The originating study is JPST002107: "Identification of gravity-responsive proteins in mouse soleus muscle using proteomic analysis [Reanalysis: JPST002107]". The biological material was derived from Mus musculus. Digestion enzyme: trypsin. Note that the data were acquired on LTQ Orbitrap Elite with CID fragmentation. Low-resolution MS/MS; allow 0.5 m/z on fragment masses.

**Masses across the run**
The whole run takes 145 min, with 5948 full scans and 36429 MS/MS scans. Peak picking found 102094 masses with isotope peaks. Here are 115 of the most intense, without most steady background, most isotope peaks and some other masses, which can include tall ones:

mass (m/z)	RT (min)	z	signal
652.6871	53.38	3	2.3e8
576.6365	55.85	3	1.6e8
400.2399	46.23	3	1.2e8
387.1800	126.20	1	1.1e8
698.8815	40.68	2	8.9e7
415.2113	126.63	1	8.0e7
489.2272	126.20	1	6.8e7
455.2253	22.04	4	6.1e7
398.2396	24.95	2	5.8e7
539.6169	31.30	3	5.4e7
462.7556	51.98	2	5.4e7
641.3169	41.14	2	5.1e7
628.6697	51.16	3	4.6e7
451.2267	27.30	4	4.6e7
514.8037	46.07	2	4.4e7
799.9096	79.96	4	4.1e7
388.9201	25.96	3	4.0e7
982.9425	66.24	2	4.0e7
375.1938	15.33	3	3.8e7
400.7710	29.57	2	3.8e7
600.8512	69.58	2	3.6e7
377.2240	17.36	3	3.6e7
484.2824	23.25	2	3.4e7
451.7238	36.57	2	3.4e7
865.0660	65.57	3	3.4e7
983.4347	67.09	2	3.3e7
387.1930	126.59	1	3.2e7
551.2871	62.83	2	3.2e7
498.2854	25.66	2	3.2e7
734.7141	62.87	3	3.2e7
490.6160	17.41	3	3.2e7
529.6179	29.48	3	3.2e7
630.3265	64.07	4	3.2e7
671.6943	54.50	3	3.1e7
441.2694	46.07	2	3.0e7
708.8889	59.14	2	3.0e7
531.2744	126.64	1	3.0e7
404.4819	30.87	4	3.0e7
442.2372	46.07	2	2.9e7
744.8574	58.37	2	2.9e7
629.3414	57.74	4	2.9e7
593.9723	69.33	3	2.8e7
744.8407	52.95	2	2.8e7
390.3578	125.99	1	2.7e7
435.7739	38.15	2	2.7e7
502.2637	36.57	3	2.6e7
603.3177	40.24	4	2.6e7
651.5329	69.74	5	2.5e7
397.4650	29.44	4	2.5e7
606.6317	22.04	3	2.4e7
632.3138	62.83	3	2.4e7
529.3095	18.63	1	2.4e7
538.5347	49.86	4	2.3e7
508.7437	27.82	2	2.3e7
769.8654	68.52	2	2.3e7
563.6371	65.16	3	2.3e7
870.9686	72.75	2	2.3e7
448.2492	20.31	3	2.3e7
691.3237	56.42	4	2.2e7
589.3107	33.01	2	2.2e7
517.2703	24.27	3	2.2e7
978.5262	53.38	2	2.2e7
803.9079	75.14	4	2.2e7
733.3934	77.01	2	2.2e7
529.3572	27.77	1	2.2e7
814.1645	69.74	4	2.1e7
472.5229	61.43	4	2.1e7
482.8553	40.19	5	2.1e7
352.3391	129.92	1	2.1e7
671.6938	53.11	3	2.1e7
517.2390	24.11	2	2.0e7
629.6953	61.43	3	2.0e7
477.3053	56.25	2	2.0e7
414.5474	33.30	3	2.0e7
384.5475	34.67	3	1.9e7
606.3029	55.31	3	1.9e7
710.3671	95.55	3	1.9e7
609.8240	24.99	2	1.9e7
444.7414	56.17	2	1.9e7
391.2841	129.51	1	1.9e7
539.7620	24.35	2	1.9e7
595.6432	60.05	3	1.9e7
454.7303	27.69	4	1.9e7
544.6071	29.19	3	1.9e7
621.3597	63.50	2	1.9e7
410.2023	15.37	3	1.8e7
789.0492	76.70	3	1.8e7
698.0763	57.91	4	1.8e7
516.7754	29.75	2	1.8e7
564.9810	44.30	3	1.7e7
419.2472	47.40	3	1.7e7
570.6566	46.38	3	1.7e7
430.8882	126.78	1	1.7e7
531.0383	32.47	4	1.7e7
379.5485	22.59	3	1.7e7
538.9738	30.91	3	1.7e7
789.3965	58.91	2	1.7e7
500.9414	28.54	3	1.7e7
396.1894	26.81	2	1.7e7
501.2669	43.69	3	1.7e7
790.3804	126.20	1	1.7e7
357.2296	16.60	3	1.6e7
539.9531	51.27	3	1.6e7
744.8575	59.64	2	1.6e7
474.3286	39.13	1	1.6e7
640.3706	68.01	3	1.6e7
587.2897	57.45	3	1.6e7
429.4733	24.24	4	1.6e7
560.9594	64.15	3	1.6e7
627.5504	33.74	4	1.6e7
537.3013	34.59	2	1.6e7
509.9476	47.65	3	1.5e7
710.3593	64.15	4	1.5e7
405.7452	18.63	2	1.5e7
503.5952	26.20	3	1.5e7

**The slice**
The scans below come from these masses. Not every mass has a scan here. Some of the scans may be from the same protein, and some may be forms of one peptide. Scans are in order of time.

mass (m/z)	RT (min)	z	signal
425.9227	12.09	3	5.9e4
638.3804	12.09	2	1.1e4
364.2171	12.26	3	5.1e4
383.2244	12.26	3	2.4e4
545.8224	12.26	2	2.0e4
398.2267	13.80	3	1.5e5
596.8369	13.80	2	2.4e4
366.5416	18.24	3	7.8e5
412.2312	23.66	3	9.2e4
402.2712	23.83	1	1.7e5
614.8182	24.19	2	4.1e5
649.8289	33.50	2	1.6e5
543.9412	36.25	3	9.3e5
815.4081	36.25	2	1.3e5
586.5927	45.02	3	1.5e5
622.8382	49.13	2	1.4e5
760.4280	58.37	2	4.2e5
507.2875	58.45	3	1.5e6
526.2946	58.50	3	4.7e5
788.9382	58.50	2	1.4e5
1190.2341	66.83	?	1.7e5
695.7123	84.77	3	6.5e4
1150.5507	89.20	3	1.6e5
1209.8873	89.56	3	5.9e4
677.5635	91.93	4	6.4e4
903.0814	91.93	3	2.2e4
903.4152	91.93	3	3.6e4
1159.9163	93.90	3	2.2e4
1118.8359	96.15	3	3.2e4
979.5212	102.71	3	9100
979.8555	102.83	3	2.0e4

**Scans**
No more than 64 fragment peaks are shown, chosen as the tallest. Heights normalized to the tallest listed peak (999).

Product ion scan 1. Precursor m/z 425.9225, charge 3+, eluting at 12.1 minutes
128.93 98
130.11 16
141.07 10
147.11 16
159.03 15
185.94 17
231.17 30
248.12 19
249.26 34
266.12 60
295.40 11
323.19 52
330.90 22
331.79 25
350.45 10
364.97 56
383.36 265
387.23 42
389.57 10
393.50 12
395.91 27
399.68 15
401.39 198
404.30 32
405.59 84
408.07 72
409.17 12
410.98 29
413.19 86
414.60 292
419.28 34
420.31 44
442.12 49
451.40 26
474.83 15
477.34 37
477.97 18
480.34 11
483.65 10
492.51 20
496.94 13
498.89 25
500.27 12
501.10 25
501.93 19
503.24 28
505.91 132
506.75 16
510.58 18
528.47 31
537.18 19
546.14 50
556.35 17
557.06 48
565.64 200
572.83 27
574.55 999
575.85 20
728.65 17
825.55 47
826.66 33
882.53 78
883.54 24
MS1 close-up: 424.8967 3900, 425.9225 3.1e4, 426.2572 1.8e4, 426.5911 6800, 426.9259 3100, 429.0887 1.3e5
Proposed sequence: KHK(cam)PPKVQEK
Confidence: 65%
Runners-up: something else 35%
Annotated peaks:
249.26: b2-NH3
266.12: b2
323.19: b5^2+
364.97: y6^2+
383.36: y9^3+
404.30: y3
413.19: y7^2+
451.40: b3
501.10: b8^2+
503.24: y4
505.91: y8^2+
565.64: b9^2+ or y9-H2O^2+
574.55: y9^2+
825.55: y7

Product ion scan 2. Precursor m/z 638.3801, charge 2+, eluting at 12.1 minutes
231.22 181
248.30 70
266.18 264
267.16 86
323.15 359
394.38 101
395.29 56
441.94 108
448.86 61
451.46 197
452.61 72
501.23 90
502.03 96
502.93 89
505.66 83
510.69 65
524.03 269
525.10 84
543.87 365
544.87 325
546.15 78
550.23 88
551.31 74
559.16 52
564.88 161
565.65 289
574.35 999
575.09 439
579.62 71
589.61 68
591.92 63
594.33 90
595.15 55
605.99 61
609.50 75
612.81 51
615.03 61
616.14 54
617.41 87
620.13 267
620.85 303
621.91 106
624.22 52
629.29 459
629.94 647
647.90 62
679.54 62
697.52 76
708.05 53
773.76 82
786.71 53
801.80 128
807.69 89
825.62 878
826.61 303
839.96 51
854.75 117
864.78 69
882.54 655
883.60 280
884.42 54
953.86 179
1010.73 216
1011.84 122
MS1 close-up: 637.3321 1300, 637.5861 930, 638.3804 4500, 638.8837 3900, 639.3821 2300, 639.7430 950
Proposed sequence: none found

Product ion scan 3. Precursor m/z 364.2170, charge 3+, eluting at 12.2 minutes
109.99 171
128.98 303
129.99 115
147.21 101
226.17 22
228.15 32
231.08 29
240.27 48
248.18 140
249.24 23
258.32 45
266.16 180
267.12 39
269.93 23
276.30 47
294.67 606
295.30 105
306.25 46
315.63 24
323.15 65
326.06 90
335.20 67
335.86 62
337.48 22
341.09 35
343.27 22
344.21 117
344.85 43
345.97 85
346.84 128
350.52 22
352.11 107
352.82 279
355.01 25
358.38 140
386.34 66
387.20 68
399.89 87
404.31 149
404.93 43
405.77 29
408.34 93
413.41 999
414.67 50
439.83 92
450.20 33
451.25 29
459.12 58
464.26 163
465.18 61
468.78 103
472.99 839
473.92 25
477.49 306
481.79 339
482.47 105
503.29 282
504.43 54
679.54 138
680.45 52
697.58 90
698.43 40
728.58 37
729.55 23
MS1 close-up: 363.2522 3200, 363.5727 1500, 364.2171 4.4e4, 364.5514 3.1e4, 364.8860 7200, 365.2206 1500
Proposed sequence: HKPPKVQEK
Confidence: 99%
Annotated peaks:
109.99: immonium H
128.98: y1-H2O
147.21: y1
248.18: b2-H2O
266.16: b2
276.30: y2
294.67: b5^2+
344.21: b6^2+
358.38: prec-H2O^3+
386.34: y3-H2O
404.31: y3
408.34: b7^2+
413.41: y7^2+
472.99: b8^2+
477.49: y8^2+
503.29: y4
504.43: y4 13C
728.58: y6
729.55: y6 13C

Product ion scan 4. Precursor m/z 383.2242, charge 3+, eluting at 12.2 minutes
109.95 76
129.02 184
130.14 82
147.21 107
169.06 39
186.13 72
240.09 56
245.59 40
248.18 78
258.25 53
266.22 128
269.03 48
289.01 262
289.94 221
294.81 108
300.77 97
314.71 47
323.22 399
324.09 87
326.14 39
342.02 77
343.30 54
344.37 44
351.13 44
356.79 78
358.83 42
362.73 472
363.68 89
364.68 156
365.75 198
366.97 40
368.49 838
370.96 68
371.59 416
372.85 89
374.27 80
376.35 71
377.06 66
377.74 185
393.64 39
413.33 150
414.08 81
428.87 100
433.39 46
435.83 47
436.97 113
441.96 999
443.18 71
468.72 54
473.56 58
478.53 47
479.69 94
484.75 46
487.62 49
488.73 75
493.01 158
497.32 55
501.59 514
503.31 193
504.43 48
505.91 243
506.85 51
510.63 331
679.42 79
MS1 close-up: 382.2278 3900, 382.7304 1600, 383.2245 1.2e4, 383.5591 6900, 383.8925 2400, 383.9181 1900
Proposed sequence: no peptide assigned

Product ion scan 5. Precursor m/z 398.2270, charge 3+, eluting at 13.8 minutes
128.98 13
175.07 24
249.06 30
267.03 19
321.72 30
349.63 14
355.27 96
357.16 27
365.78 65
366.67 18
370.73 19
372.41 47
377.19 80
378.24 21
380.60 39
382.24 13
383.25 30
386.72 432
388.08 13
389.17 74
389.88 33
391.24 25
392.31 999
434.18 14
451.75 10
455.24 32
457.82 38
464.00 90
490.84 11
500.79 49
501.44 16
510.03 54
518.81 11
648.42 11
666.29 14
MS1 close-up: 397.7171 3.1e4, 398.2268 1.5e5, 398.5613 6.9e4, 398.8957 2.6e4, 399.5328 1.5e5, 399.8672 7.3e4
Proposed sequence: EHQRPTLRR
Confidence: 98%
Annotated peaks:
175.07: y1
249.06: b2-H2O
321.72: y5^2+
355.27: y8^3+
377.19: b3-H2O
392.31: prec-H2O^3+
464.00: y7^2+
500.79: b8-H2O^2+
510.03: b8^2+

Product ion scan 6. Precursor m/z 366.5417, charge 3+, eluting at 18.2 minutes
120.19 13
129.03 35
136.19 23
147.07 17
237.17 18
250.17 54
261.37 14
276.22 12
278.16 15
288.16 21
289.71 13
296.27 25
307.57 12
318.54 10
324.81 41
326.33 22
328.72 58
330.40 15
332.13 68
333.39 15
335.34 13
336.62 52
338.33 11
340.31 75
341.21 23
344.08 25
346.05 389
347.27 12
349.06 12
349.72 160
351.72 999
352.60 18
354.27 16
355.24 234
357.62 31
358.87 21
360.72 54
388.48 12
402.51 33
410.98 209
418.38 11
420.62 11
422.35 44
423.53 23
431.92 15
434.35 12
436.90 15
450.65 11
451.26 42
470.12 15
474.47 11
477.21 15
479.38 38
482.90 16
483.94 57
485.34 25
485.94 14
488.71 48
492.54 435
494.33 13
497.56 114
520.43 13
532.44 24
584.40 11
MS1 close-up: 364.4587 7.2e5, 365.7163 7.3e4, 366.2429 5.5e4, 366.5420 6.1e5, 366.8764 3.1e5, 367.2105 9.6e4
Proposed sequence: NYKNVFK(cam)K
Confidence: 80%
Runners-up: NYK(cam)NVFKK 5%
Positional isomers that this scan does not fully resolve.
Annotated peaks (best match):
136.19: immonium Y
250.17: a2
332.13: y2
410.98: y6^2+
479.38: y3
492.54: y7^2+

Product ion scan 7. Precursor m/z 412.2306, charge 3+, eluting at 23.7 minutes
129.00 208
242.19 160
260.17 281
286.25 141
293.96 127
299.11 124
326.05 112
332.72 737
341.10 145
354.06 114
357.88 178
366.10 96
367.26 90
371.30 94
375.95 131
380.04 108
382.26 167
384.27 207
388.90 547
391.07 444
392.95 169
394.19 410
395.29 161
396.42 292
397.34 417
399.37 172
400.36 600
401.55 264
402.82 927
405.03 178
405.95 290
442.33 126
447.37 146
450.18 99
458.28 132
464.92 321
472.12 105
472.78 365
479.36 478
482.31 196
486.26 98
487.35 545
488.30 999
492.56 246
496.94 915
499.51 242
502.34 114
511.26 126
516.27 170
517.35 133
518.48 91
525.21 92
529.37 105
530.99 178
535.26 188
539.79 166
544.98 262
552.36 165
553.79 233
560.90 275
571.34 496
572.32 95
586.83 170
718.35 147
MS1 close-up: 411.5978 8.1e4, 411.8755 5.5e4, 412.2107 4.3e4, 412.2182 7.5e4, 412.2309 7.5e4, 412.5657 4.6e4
Proposed sequence: (cam)-VREEFKELK
Confidence: 85%
Runners-up: something else 15%
Annotated peaks:
129.00: a1 or y1-H2O
242.19: y2-H2O
260.17: y2
286.25: b4^2+
332.72: y5^2+
397.34: y6^2+
442.33: b3
479.36: b7-H2O^2+
488.30: b7^2+
539.79: y8^2+
544.98: b8^2+
571.34: b4
572.32: b4 13C
718.35: b5

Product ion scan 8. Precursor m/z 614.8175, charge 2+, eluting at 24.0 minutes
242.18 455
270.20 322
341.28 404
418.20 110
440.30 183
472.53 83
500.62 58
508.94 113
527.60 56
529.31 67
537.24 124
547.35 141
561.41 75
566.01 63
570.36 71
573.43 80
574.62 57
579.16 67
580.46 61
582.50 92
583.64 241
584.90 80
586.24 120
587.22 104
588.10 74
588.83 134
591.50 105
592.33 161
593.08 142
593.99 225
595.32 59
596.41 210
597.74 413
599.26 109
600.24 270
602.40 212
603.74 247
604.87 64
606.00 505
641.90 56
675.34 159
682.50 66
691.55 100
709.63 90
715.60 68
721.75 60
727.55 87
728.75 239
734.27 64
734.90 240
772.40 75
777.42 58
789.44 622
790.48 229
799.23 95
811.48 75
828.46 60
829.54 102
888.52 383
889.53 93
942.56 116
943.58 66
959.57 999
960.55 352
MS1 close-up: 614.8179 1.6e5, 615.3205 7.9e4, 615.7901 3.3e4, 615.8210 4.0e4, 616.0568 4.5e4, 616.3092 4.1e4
Proposed sequence: (cam)-VLAVNQENER
Confidence: 60%
Runners-up: something else 40%
Annotated peaks:
242.18: a2
270.20: b2
341.28: b3
418.20: y3
440.30: b4
529.31: y4-H2O
547.35: y4
606.00: prec-H2O^2+
675.34: y5
682.50: b6
772.40: y6-NH3
789.44: y6
790.48: y6 13C
811.48: b7
888.52: y7
889.53: y7 13C
959.57: y8
960.55: y8 13C

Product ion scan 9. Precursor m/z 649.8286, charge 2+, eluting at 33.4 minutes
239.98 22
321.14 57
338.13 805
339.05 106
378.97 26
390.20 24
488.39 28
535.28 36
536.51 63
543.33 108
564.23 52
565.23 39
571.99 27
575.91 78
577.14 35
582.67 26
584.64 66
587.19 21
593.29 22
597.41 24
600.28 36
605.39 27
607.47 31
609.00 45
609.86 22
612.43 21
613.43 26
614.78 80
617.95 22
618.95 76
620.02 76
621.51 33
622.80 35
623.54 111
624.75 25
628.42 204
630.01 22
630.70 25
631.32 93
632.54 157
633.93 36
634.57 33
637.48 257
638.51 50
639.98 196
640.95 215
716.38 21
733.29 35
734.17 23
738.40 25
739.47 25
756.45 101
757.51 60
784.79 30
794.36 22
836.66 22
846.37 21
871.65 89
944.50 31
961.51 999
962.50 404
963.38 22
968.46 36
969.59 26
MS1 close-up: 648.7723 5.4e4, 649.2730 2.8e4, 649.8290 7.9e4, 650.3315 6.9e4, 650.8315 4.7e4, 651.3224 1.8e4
Proposed sequence: K(cam)LEDFRDYR
Confidence: 15%
Runners-up: (cam)-KLEDFRDYR 15%; KLE(cam)DFRDYR 5%; something else 65%
Positional isomers that this scan does not fully resolve.
Annotated peaks (best match):
338.13: y2
543.33: b4
640.95: prec-H2O^2+
738.40: y5-H2O
756.45: y5
757.51: y5 13C
846.37: b6
871.65: y6
944.50: b7-NH3
961.51: b7
962.50: b7 13C

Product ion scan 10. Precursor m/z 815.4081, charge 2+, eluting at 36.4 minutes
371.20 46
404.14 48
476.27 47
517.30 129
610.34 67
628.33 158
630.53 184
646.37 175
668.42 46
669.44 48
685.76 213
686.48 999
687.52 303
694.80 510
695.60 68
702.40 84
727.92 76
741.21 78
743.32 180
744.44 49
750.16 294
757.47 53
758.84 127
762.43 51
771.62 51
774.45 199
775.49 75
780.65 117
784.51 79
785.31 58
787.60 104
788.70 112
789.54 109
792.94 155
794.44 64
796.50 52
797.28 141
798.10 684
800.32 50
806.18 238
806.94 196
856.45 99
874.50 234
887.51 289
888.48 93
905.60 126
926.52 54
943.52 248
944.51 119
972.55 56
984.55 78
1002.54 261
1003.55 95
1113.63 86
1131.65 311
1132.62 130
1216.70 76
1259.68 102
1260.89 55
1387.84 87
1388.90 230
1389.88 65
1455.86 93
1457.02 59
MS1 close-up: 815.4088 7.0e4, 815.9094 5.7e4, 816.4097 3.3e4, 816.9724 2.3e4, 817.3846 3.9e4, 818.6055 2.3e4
Proposed sequence: LQEKEDLQELNDR
Confidence: 99%
Annotated peaks:
371.20: b3
404.14: y3
517.30: y4
610.34: b5-H2O
628.33: b5
630.53: y10^2+
646.37: y5
694.80: y11^2+
743.32: b6
744.44: b6 13C
757.47: y6-NH3
758.84: y12^2+
774.45: y6
775.49: y6 13C
856.45: b7
887.51: y7
888.48: y7 13C
1002.54: y8
1003.55: y8 13C
1113.63: b9
1131.65: y9
1132.62: y9 13C
1259.68: y10
1455.86: b12
1457.02: b12 13C

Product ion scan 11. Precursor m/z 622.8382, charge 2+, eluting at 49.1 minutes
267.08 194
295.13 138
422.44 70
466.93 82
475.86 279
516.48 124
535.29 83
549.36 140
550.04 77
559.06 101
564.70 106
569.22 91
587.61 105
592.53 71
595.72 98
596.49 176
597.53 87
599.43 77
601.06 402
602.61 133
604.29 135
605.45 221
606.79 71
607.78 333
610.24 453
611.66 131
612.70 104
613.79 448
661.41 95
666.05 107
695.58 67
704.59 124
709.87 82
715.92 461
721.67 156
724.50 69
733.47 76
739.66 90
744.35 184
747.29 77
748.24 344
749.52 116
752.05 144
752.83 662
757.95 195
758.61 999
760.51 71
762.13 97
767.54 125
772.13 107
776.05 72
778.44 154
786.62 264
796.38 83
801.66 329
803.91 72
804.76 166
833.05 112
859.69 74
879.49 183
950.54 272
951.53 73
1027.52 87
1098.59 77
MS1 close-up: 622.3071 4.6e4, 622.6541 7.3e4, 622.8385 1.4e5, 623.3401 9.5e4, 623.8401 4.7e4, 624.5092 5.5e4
Proposed sequence: FFATFDKAVAK
Confidence: 99%
Annotated peaks:
267.08: a2
295.13: b2
475.86: y9^2+
516.48: y5
549.36: y10^2+
613.79: prec-H2O^2+
760.51: y7-H2O
778.44: y7
879.49: y8
950.54: y9
951.53: y9 13C
1027.52: b9
1098.59: b10

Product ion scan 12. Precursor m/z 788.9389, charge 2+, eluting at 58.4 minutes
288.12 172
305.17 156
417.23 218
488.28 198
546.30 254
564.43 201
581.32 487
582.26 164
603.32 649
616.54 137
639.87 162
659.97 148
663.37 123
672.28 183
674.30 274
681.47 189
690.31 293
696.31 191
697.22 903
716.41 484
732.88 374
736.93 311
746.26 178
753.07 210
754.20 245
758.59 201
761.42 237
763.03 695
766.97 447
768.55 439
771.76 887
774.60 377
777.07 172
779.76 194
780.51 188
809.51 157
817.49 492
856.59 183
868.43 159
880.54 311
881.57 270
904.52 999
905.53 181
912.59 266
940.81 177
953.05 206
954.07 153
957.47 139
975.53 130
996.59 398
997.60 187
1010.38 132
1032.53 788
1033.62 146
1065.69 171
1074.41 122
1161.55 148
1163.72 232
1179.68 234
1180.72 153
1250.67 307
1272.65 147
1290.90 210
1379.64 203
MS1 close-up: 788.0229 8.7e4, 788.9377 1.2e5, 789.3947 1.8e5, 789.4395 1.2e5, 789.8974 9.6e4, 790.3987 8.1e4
Proposed sequence: IANVNK(cam)ALDYIASK
Confidence: 90%
Annotated peaks:
305.17: y3
564.43: y5-NH3
581.32: y5
582.26: y5 13C
639.87: y11^2+
696.31: y6
697.22: y12^2+
732.88: y13^2+
768.55: b7
809.51: y7
880.54: y8
996.59: b9
997.60: b9 13C
1065.69: y9
1179.68: y10
1180.72: y10 13C
1272.65: b11

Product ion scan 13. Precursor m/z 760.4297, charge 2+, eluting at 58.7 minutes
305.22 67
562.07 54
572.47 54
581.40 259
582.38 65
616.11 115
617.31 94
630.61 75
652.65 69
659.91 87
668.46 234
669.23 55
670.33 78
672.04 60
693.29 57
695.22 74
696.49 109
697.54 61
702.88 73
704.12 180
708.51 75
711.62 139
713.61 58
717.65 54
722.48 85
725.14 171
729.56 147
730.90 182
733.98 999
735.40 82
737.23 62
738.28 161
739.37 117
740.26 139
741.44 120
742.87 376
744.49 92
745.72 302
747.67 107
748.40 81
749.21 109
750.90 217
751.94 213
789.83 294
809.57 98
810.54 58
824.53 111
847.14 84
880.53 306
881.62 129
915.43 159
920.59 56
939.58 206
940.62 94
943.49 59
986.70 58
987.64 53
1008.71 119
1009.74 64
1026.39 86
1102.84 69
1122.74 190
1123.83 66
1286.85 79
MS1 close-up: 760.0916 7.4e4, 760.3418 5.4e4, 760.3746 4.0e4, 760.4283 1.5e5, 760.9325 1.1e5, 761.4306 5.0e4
Relative to scan 12, the neutral mass is about 57.02 Da lighter. Shared peaks include scan 12's y3, y5, y6, y7 and y8. Shifted by that mass, divided by the ion's charge: that scan's b7 to 711.62, b9 to 939.58, y9 to 1008.71, y10 to 1122.74, y12^2+ to 668.46.
Proposed sequence: IANVNKALDYIASK
Confidence: 99%
Annotated peaks:
305.22: y3
562.07: y10^2+
581.40: y5
582.38: y5 13C
668.46: y12^2+
696.49: y6
697.54: y6 13C
704.12: y13^2+
711.62: b7
809.57: y7
810.54: y7 13C
824.53: b8
880.53: y8
881.62: y8 13C
939.58: b9
940.62: b9 13C
1008.71: y9
1009.74: y9 13C
1102.84: b10
1122.74: y10
1123.83: y10 13C
1286.85: b12

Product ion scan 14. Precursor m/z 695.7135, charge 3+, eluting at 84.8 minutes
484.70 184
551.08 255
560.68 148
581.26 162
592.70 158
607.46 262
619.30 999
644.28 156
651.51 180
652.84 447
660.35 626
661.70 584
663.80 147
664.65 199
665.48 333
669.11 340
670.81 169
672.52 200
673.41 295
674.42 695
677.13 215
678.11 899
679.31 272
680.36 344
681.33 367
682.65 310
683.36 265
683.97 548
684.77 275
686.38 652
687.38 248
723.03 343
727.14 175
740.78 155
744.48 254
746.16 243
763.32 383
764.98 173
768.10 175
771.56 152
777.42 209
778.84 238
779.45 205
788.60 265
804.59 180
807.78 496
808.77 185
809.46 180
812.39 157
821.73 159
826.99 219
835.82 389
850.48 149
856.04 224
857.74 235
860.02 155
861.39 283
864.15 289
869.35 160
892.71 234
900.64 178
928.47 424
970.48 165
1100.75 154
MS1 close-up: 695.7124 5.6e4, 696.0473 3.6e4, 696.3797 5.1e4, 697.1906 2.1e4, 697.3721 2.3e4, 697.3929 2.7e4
Proposed sequence: TEK(cam)LLETIDQLHLEFAK
Confidence: 30%
Runners-up: (cam)-TEKLLETIDQLHLEFAK 15%; TEKLLETID(cam)QLHLEFAK 10%; TEKLLE(cam)TIDQLHLEFAK 5%; something else 40%
Positional isomers that this scan does not fully resolve.
Annotated peaks (best match):
551.08: y9^2+ or b9^2+
607.46: y5 or y10^2+
619.30: y15^3+
744.48: y6
771.56: b6
778.84: y13^2+
835.82: y14^2+
928.47: y15^2+
1100.75: y9 or b9

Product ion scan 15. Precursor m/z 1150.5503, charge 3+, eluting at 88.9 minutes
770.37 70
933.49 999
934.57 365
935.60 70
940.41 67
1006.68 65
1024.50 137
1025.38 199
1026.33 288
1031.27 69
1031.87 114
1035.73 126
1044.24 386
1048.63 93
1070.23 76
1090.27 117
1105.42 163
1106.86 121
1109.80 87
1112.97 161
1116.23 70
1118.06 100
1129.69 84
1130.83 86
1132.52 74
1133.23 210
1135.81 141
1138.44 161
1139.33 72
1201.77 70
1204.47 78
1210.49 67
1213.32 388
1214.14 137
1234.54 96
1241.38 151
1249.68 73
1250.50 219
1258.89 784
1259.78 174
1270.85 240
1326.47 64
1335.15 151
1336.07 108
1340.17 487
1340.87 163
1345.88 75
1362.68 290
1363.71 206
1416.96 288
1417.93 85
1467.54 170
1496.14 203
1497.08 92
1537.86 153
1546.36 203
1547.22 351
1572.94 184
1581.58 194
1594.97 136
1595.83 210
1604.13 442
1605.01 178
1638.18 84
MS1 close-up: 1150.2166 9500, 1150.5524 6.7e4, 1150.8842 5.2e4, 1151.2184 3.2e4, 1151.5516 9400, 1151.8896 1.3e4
Proposed sequence: unassigned

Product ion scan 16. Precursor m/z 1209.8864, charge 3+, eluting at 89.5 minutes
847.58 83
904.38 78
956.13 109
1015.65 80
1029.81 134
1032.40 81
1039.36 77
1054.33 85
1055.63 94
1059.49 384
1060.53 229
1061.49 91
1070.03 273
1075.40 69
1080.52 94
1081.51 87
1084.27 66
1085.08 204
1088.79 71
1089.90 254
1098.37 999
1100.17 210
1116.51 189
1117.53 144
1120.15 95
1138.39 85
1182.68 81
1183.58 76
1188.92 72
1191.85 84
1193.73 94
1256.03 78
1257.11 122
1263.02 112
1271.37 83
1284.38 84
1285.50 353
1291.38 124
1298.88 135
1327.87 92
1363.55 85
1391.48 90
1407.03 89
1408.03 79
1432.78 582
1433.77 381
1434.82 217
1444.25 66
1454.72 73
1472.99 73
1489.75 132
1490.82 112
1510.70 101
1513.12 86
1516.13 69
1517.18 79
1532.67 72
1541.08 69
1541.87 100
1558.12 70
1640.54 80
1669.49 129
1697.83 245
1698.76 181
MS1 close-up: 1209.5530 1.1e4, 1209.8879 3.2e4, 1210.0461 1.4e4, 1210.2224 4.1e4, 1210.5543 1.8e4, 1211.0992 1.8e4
Proposed sequence: SKDSEHYK(cm)AYEDAAEEFHPYIPFFATFDSK
Confidence: 30%
Runners-up: SK(cm)DSEHYKAYEDAAEEFHPYIPFFATFDSK 5%; something else 65%
Positional isomers that this scan does not fully resolve.
Annotated peaks (best match):
1029.81: b17^2+
1059.49: y9
1060.53: y9 13C
1098.37: b18^2+
1100.17: y27^3+
1116.51: y19^2+
1263.02: y21^2+
1285.50: b21^2+
1391.48: y23^2+
1407.03: b23^2+
1432.78: y12
1433.77: y12 13C
1472.99: y24^2+
1516.13: b25^2+
1541.08: y25^2+
1640.54: b27^2+ or y27-H2O^2+
1697.83: b28^2+ or y28-H2O^2+

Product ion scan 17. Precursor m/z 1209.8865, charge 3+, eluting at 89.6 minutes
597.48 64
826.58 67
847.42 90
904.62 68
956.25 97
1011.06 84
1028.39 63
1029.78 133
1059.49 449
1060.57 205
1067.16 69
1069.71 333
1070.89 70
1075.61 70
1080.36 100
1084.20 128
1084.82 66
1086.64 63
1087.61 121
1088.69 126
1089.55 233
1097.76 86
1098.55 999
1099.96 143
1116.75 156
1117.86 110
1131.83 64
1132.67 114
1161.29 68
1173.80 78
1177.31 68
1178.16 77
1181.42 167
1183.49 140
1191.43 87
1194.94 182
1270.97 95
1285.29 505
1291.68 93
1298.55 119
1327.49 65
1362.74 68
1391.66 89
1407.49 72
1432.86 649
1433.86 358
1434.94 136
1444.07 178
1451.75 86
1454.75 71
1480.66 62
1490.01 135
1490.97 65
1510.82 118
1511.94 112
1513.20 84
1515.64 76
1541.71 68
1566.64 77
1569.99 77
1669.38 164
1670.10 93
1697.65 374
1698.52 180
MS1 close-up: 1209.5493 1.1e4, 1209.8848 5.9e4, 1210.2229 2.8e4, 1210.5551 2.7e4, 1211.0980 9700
Proposed sequence: SK(cm)DSEHYKAYEDAAEEFHPYIPFFATFDSK
Confidence: 20%
Runners-up: SKDSEHYK(cm)AYEDAAEEFHPYIPFFATFDSK 15%; something else 65%
Positional isomers that this scan does not fully resolve.
Annotated peaks (best match):
597.48: y5
956.25: b16^2+
1029.78: b17^2+
1059.49: y9
1060.57: y9 13C
1087.61: b9-NH3
1089.55: b18-H2O^2+
1098.55: b18^2+
1116.75: y19^2+
1161.29: b29^3+
1181.42: y20^2+
1285.29: b21^2+
1298.55: y22^2+
1407.49: b23^2+
1432.86: y12
1433.86: y12 13C
1444.07: y24^2+
1480.66: b24^2+
1566.64: b26^2+
1569.99: y13
1697.65: b28^2+

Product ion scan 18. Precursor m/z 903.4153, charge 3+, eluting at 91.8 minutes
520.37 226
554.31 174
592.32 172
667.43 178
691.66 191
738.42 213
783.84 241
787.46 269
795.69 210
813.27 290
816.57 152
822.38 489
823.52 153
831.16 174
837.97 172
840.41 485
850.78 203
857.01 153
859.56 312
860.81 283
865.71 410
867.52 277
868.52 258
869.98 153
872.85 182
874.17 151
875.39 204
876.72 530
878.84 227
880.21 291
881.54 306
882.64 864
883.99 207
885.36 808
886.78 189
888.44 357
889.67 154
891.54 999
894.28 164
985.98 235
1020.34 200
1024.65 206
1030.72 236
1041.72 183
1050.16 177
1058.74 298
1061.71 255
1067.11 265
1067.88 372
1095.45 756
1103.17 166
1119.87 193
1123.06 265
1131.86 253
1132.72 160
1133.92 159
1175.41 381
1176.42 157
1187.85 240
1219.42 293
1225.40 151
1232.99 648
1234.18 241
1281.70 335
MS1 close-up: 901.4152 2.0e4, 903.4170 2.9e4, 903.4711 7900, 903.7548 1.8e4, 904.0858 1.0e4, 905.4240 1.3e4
Proposed sequence: NEDSEYYKAFQ(deam)EAAEHFQPYIK
Confidence: 55%
Runners-up: NEDSEYYKAFQEAAEHFQ(deam)PYIK 20%; NEDSEYYKAFQEAAEHFQPYIK isolated at M+1 5%; something else 20%
Annotated peaks (best match):
520.37: y4
738.42: b6
822.38: y20^3+
840.41: y14^2+
865.71: y21^3+
985.98: y16^2+
1061.71: y8
1067.88: y17^2+
1095.45: b18^2+
1175.41: y19^2+
1225.40: b20^2+
1232.99: y20^2+
1281.70: b21^2+

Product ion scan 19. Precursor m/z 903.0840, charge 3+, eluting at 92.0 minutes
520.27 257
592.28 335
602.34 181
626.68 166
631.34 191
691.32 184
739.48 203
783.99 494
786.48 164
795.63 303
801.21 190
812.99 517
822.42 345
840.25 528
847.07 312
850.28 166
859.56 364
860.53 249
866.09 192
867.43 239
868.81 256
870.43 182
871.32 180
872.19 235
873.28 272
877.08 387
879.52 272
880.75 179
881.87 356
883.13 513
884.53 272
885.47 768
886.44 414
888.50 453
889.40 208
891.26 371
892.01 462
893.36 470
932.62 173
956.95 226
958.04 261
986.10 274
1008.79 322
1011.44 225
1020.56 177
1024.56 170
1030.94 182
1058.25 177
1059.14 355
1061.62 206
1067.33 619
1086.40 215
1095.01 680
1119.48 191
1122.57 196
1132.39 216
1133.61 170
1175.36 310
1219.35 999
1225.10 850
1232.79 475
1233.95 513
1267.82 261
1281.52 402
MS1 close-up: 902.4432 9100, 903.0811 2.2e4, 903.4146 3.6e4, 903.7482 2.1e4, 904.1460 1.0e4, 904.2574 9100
Proposed sequence: NEDSEYYKAFQEAAEHFQPYIK
Confidence: 99%
Annotated peaks:
520.27: y4
602.34: y10^2+
631.34: y5-NH3
783.99: y19^3+
795.63: y6
822.42: y20^3+
840.25: y14^2+
873.28: a7
879.52: b15-H2O^2+
888.50: b15^2+
932.62: y7
956.95: b16^2+
1011.44: b8-H2O
1061.62: y8
1067.33: y17^2+
1132.39: y9
1175.36: y19^2+
1232.79: y20^2+
1281.52: b21^2+

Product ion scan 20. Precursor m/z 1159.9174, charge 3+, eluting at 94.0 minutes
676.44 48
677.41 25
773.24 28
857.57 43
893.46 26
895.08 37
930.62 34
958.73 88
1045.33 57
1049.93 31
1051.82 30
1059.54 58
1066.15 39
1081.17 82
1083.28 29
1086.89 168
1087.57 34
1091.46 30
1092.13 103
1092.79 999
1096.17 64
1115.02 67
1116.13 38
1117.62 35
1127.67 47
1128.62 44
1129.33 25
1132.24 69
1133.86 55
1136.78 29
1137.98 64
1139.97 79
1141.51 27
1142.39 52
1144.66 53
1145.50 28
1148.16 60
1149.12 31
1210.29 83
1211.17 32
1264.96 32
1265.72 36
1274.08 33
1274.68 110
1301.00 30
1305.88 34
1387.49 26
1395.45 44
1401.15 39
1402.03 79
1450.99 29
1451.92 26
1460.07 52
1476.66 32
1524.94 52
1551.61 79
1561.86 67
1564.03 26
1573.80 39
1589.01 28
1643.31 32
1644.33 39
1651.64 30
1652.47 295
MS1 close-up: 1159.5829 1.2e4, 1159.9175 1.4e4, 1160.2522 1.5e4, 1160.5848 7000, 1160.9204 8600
Proposed sequence: ENEKLRC(cam)VSQTNQGNSYSPAPLDLSNVVLSR isolated at M+2
Confidence: 35%
Runners-up: something else 65%
Annotated peaks: none

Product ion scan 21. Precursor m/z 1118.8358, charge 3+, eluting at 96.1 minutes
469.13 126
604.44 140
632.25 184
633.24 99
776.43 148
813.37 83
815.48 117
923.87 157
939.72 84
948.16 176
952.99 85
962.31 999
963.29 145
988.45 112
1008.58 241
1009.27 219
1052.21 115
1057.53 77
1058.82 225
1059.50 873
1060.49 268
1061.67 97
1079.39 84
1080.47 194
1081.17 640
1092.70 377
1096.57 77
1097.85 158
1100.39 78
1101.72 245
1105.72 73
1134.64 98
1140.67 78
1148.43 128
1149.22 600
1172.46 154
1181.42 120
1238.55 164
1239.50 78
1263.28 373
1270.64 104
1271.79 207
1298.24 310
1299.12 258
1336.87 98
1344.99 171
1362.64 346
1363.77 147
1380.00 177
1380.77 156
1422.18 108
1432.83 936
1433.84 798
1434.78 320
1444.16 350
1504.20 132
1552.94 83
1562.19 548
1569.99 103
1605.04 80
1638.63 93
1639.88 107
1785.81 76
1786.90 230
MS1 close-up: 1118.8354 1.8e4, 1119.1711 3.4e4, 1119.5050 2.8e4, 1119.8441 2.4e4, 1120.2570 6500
Proposed sequence: DSEHYKAYEDAAEEFHPYIPFFATFDSK
Confidence: 99%
Annotated peaks:
469.13: b4
632.25: b5
633.24: b5 13C
813.37: b7-H2O
815.48: y7
923.87: y15^2+
952.99: b16-H2O^2+
962.31: y8
963.29: y8 13C
988.45: y16^2+
1008.58: y25^3+
1058.82: y18^2+
1059.50: y9
1060.49: y9 13C
1148.43: b19^2+
1172.46: y10
1181.42: y20^2+
1238.55: b10
1239.50: b10 13C
1270.64: b21^2+
1298.24: y22^2+
1380.00: b23^2+
1432.83: y12
1433.84: y12 13C
1444.16: y24^2+
1569.99: y13
1605.04: b27^2+
1638.63: b14
1785.81: b15

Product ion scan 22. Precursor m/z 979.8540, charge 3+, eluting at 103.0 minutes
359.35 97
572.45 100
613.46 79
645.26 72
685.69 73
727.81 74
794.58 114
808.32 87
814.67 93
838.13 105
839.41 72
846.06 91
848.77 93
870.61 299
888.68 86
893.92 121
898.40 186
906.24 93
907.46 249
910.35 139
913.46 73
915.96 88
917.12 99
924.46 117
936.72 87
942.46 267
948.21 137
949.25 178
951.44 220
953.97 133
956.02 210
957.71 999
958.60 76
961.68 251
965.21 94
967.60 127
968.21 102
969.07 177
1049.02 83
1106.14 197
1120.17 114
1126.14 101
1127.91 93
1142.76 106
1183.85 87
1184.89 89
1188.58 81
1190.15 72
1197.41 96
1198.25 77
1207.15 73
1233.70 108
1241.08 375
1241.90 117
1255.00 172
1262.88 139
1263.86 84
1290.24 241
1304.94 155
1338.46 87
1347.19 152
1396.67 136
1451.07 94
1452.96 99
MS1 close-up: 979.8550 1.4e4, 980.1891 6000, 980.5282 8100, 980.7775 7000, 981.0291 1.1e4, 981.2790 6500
Proposed sequence: ISQKDIEQSIKSETSGSFEDALLAIVK isolated at M+1
Confidence: 40%
Runners-up: something else 60%
Annotated peaks:
359.35: y3
685.69: b6
794.58: b14^2+
838.13: b15^2+
910.35: b17^2+
924.46: b8-H2O
942.46: b8
1142.76: b10
1188.58: y11-NH3 or b22-H2O^2+
1241.08: y23^2+
1262.88: y12
1263.86: y12 13C
1304.94: y24^2+

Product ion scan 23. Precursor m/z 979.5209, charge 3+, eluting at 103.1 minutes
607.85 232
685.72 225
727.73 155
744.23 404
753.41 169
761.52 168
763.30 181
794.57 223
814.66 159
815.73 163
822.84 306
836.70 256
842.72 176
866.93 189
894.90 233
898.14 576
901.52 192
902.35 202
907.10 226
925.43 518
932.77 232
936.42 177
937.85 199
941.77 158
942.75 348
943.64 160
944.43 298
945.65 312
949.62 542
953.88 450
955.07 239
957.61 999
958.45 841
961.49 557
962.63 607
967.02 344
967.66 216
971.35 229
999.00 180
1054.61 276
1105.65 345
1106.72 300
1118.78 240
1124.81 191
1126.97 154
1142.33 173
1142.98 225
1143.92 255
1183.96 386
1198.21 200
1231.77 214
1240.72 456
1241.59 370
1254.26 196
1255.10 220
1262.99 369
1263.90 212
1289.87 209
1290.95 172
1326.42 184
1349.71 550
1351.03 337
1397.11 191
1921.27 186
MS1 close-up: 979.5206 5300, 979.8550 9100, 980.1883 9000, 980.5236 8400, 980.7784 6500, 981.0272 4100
Proposed sequence: ISQKDIEQSIKSETSGSFEDALLAIVK
Confidence: 99%
Annotated peaks:
685.72: b6
727.73: y7
744.23: b13^2+
761.52: b21^3+
794.57: b14^2+
814.66: b7
836.70: b23^3+
842.72: y8
866.93: b16^2+
898.14: y17^2+ or b25^3+
942.75: b8
943.64: b8 13C
1105.65: b20^2+
1118.78: y10
1124.81: b10-H2O
1126.97: y21^2+
1142.98: b10
1240.72: y23^2+
1254.26: b23^2+
1262.99: y12
1263.90: y12 13C
1289.87: b24^2+
1349.71: y13

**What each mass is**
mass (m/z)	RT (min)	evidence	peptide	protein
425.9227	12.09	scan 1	KHK(cam)PPKVQEK (uncertain)	Actn2, if the peptide is right
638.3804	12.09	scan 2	unlabelled	-
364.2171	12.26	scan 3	HKPPKVQEK	Actn2 (or a close relative)
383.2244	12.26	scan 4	unlabelled	-
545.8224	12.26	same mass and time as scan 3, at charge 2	HKPPKVQEK	Actn2 (or a close relative)
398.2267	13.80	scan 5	EHQRPTLRR	Casq2
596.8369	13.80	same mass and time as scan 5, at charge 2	EHQRPTLRR	Casq2
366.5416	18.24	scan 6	NYKNVFK(cam)K (site uncertain)	Casq1
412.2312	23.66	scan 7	(cam)-VREEFKELK	Lmna
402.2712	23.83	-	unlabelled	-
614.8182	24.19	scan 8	(cam)-VLAVNQENER (uncertain)	Actn2, if the peptide is right
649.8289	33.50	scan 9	K(cam)LEDFRDYR (only a guess)	Actn2 (or a close relative), if the peptide is right
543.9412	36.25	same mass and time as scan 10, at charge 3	LQEKEDLQELNDR	Lmna
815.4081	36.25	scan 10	LQEKEDLQELNDR	Lmna
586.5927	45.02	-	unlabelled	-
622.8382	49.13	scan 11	FFATFDKAVAK	Casq2
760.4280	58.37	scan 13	IANVNKALDYIASK	Actn2
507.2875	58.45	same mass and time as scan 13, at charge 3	IANVNKALDYIASK	Actn2
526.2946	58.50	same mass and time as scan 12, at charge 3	IANVNK(cam)ALDYIASK	Actn2
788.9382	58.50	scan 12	IANVNK(cam)ALDYIASK	Actn2
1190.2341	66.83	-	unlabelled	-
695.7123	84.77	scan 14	TEK(cam)LLETIDQLHLEFAK (only a guess)	Actn2, if the peptide is right
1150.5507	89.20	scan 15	unlabelled	-
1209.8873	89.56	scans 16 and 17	SKDSEHYK(cm)AYEDAAEEFHPYIPFFATFDSK (only a guess)	Casq1, if the peptide is right
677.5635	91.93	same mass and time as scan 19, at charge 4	NEDSEYYKAFQEAAEHFQPYIK	Casq2
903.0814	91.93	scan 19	NEDSEYYKAFQEAAEHFQPYIK	Casq2
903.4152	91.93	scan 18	NEDSEYYKAFQ(deam)EAAEHFQPYIK (uncertain)	Casq2, if the peptide is right
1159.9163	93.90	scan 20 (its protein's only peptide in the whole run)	ENEKLRC(cam)VSQTNQGNSYSPAPLDLSNVVLSR isolated at M+2 (only a guess)	Ryr3, if the peptide is right (rests on one peptide)
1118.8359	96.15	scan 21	DSEHYKAYEDAAEEFHPYIPFFATFDSK	Casq1
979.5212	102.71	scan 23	ISQKDIEQSIKSETSGSFEDALLAIVK	Anxa4
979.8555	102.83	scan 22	ISQKDIEQSIKSETSGSFEDALLAIVK isolated at M+1 (only a guess)	Anxa4, if the peptide is right

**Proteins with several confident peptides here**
- Scans 3, 12 and 13: 2 peptides of Alpha-actinin-2 (Actn2, Q9JI91). These scans cover residues 97-110 and 330-338 of its 894 residues. 1 of the peptides could also come from a close relative. Scans 1, 8, 9 and 14 may belong here too.
- Scans 5, 11 and 19: 3 peptides of Calsequestrin-2 (Casq2, O09161). These scans cover residues 173-205 and 243-251 of its 415 residues. Scan 18 may belong here too.
- Scans 6 and 21: 2 peptides of Calsequestrin-1 (Casq1, O09165). These scans cover residues 56-63 and 190-217 of its 405 residues. Scans 16 and 17 may belong here too.
- Scans 7 and 10: 2 peptides of Prelamin-A/C (Lmna, P48678). These scans cover residues 29-41 and 109-117 of its 665 residues.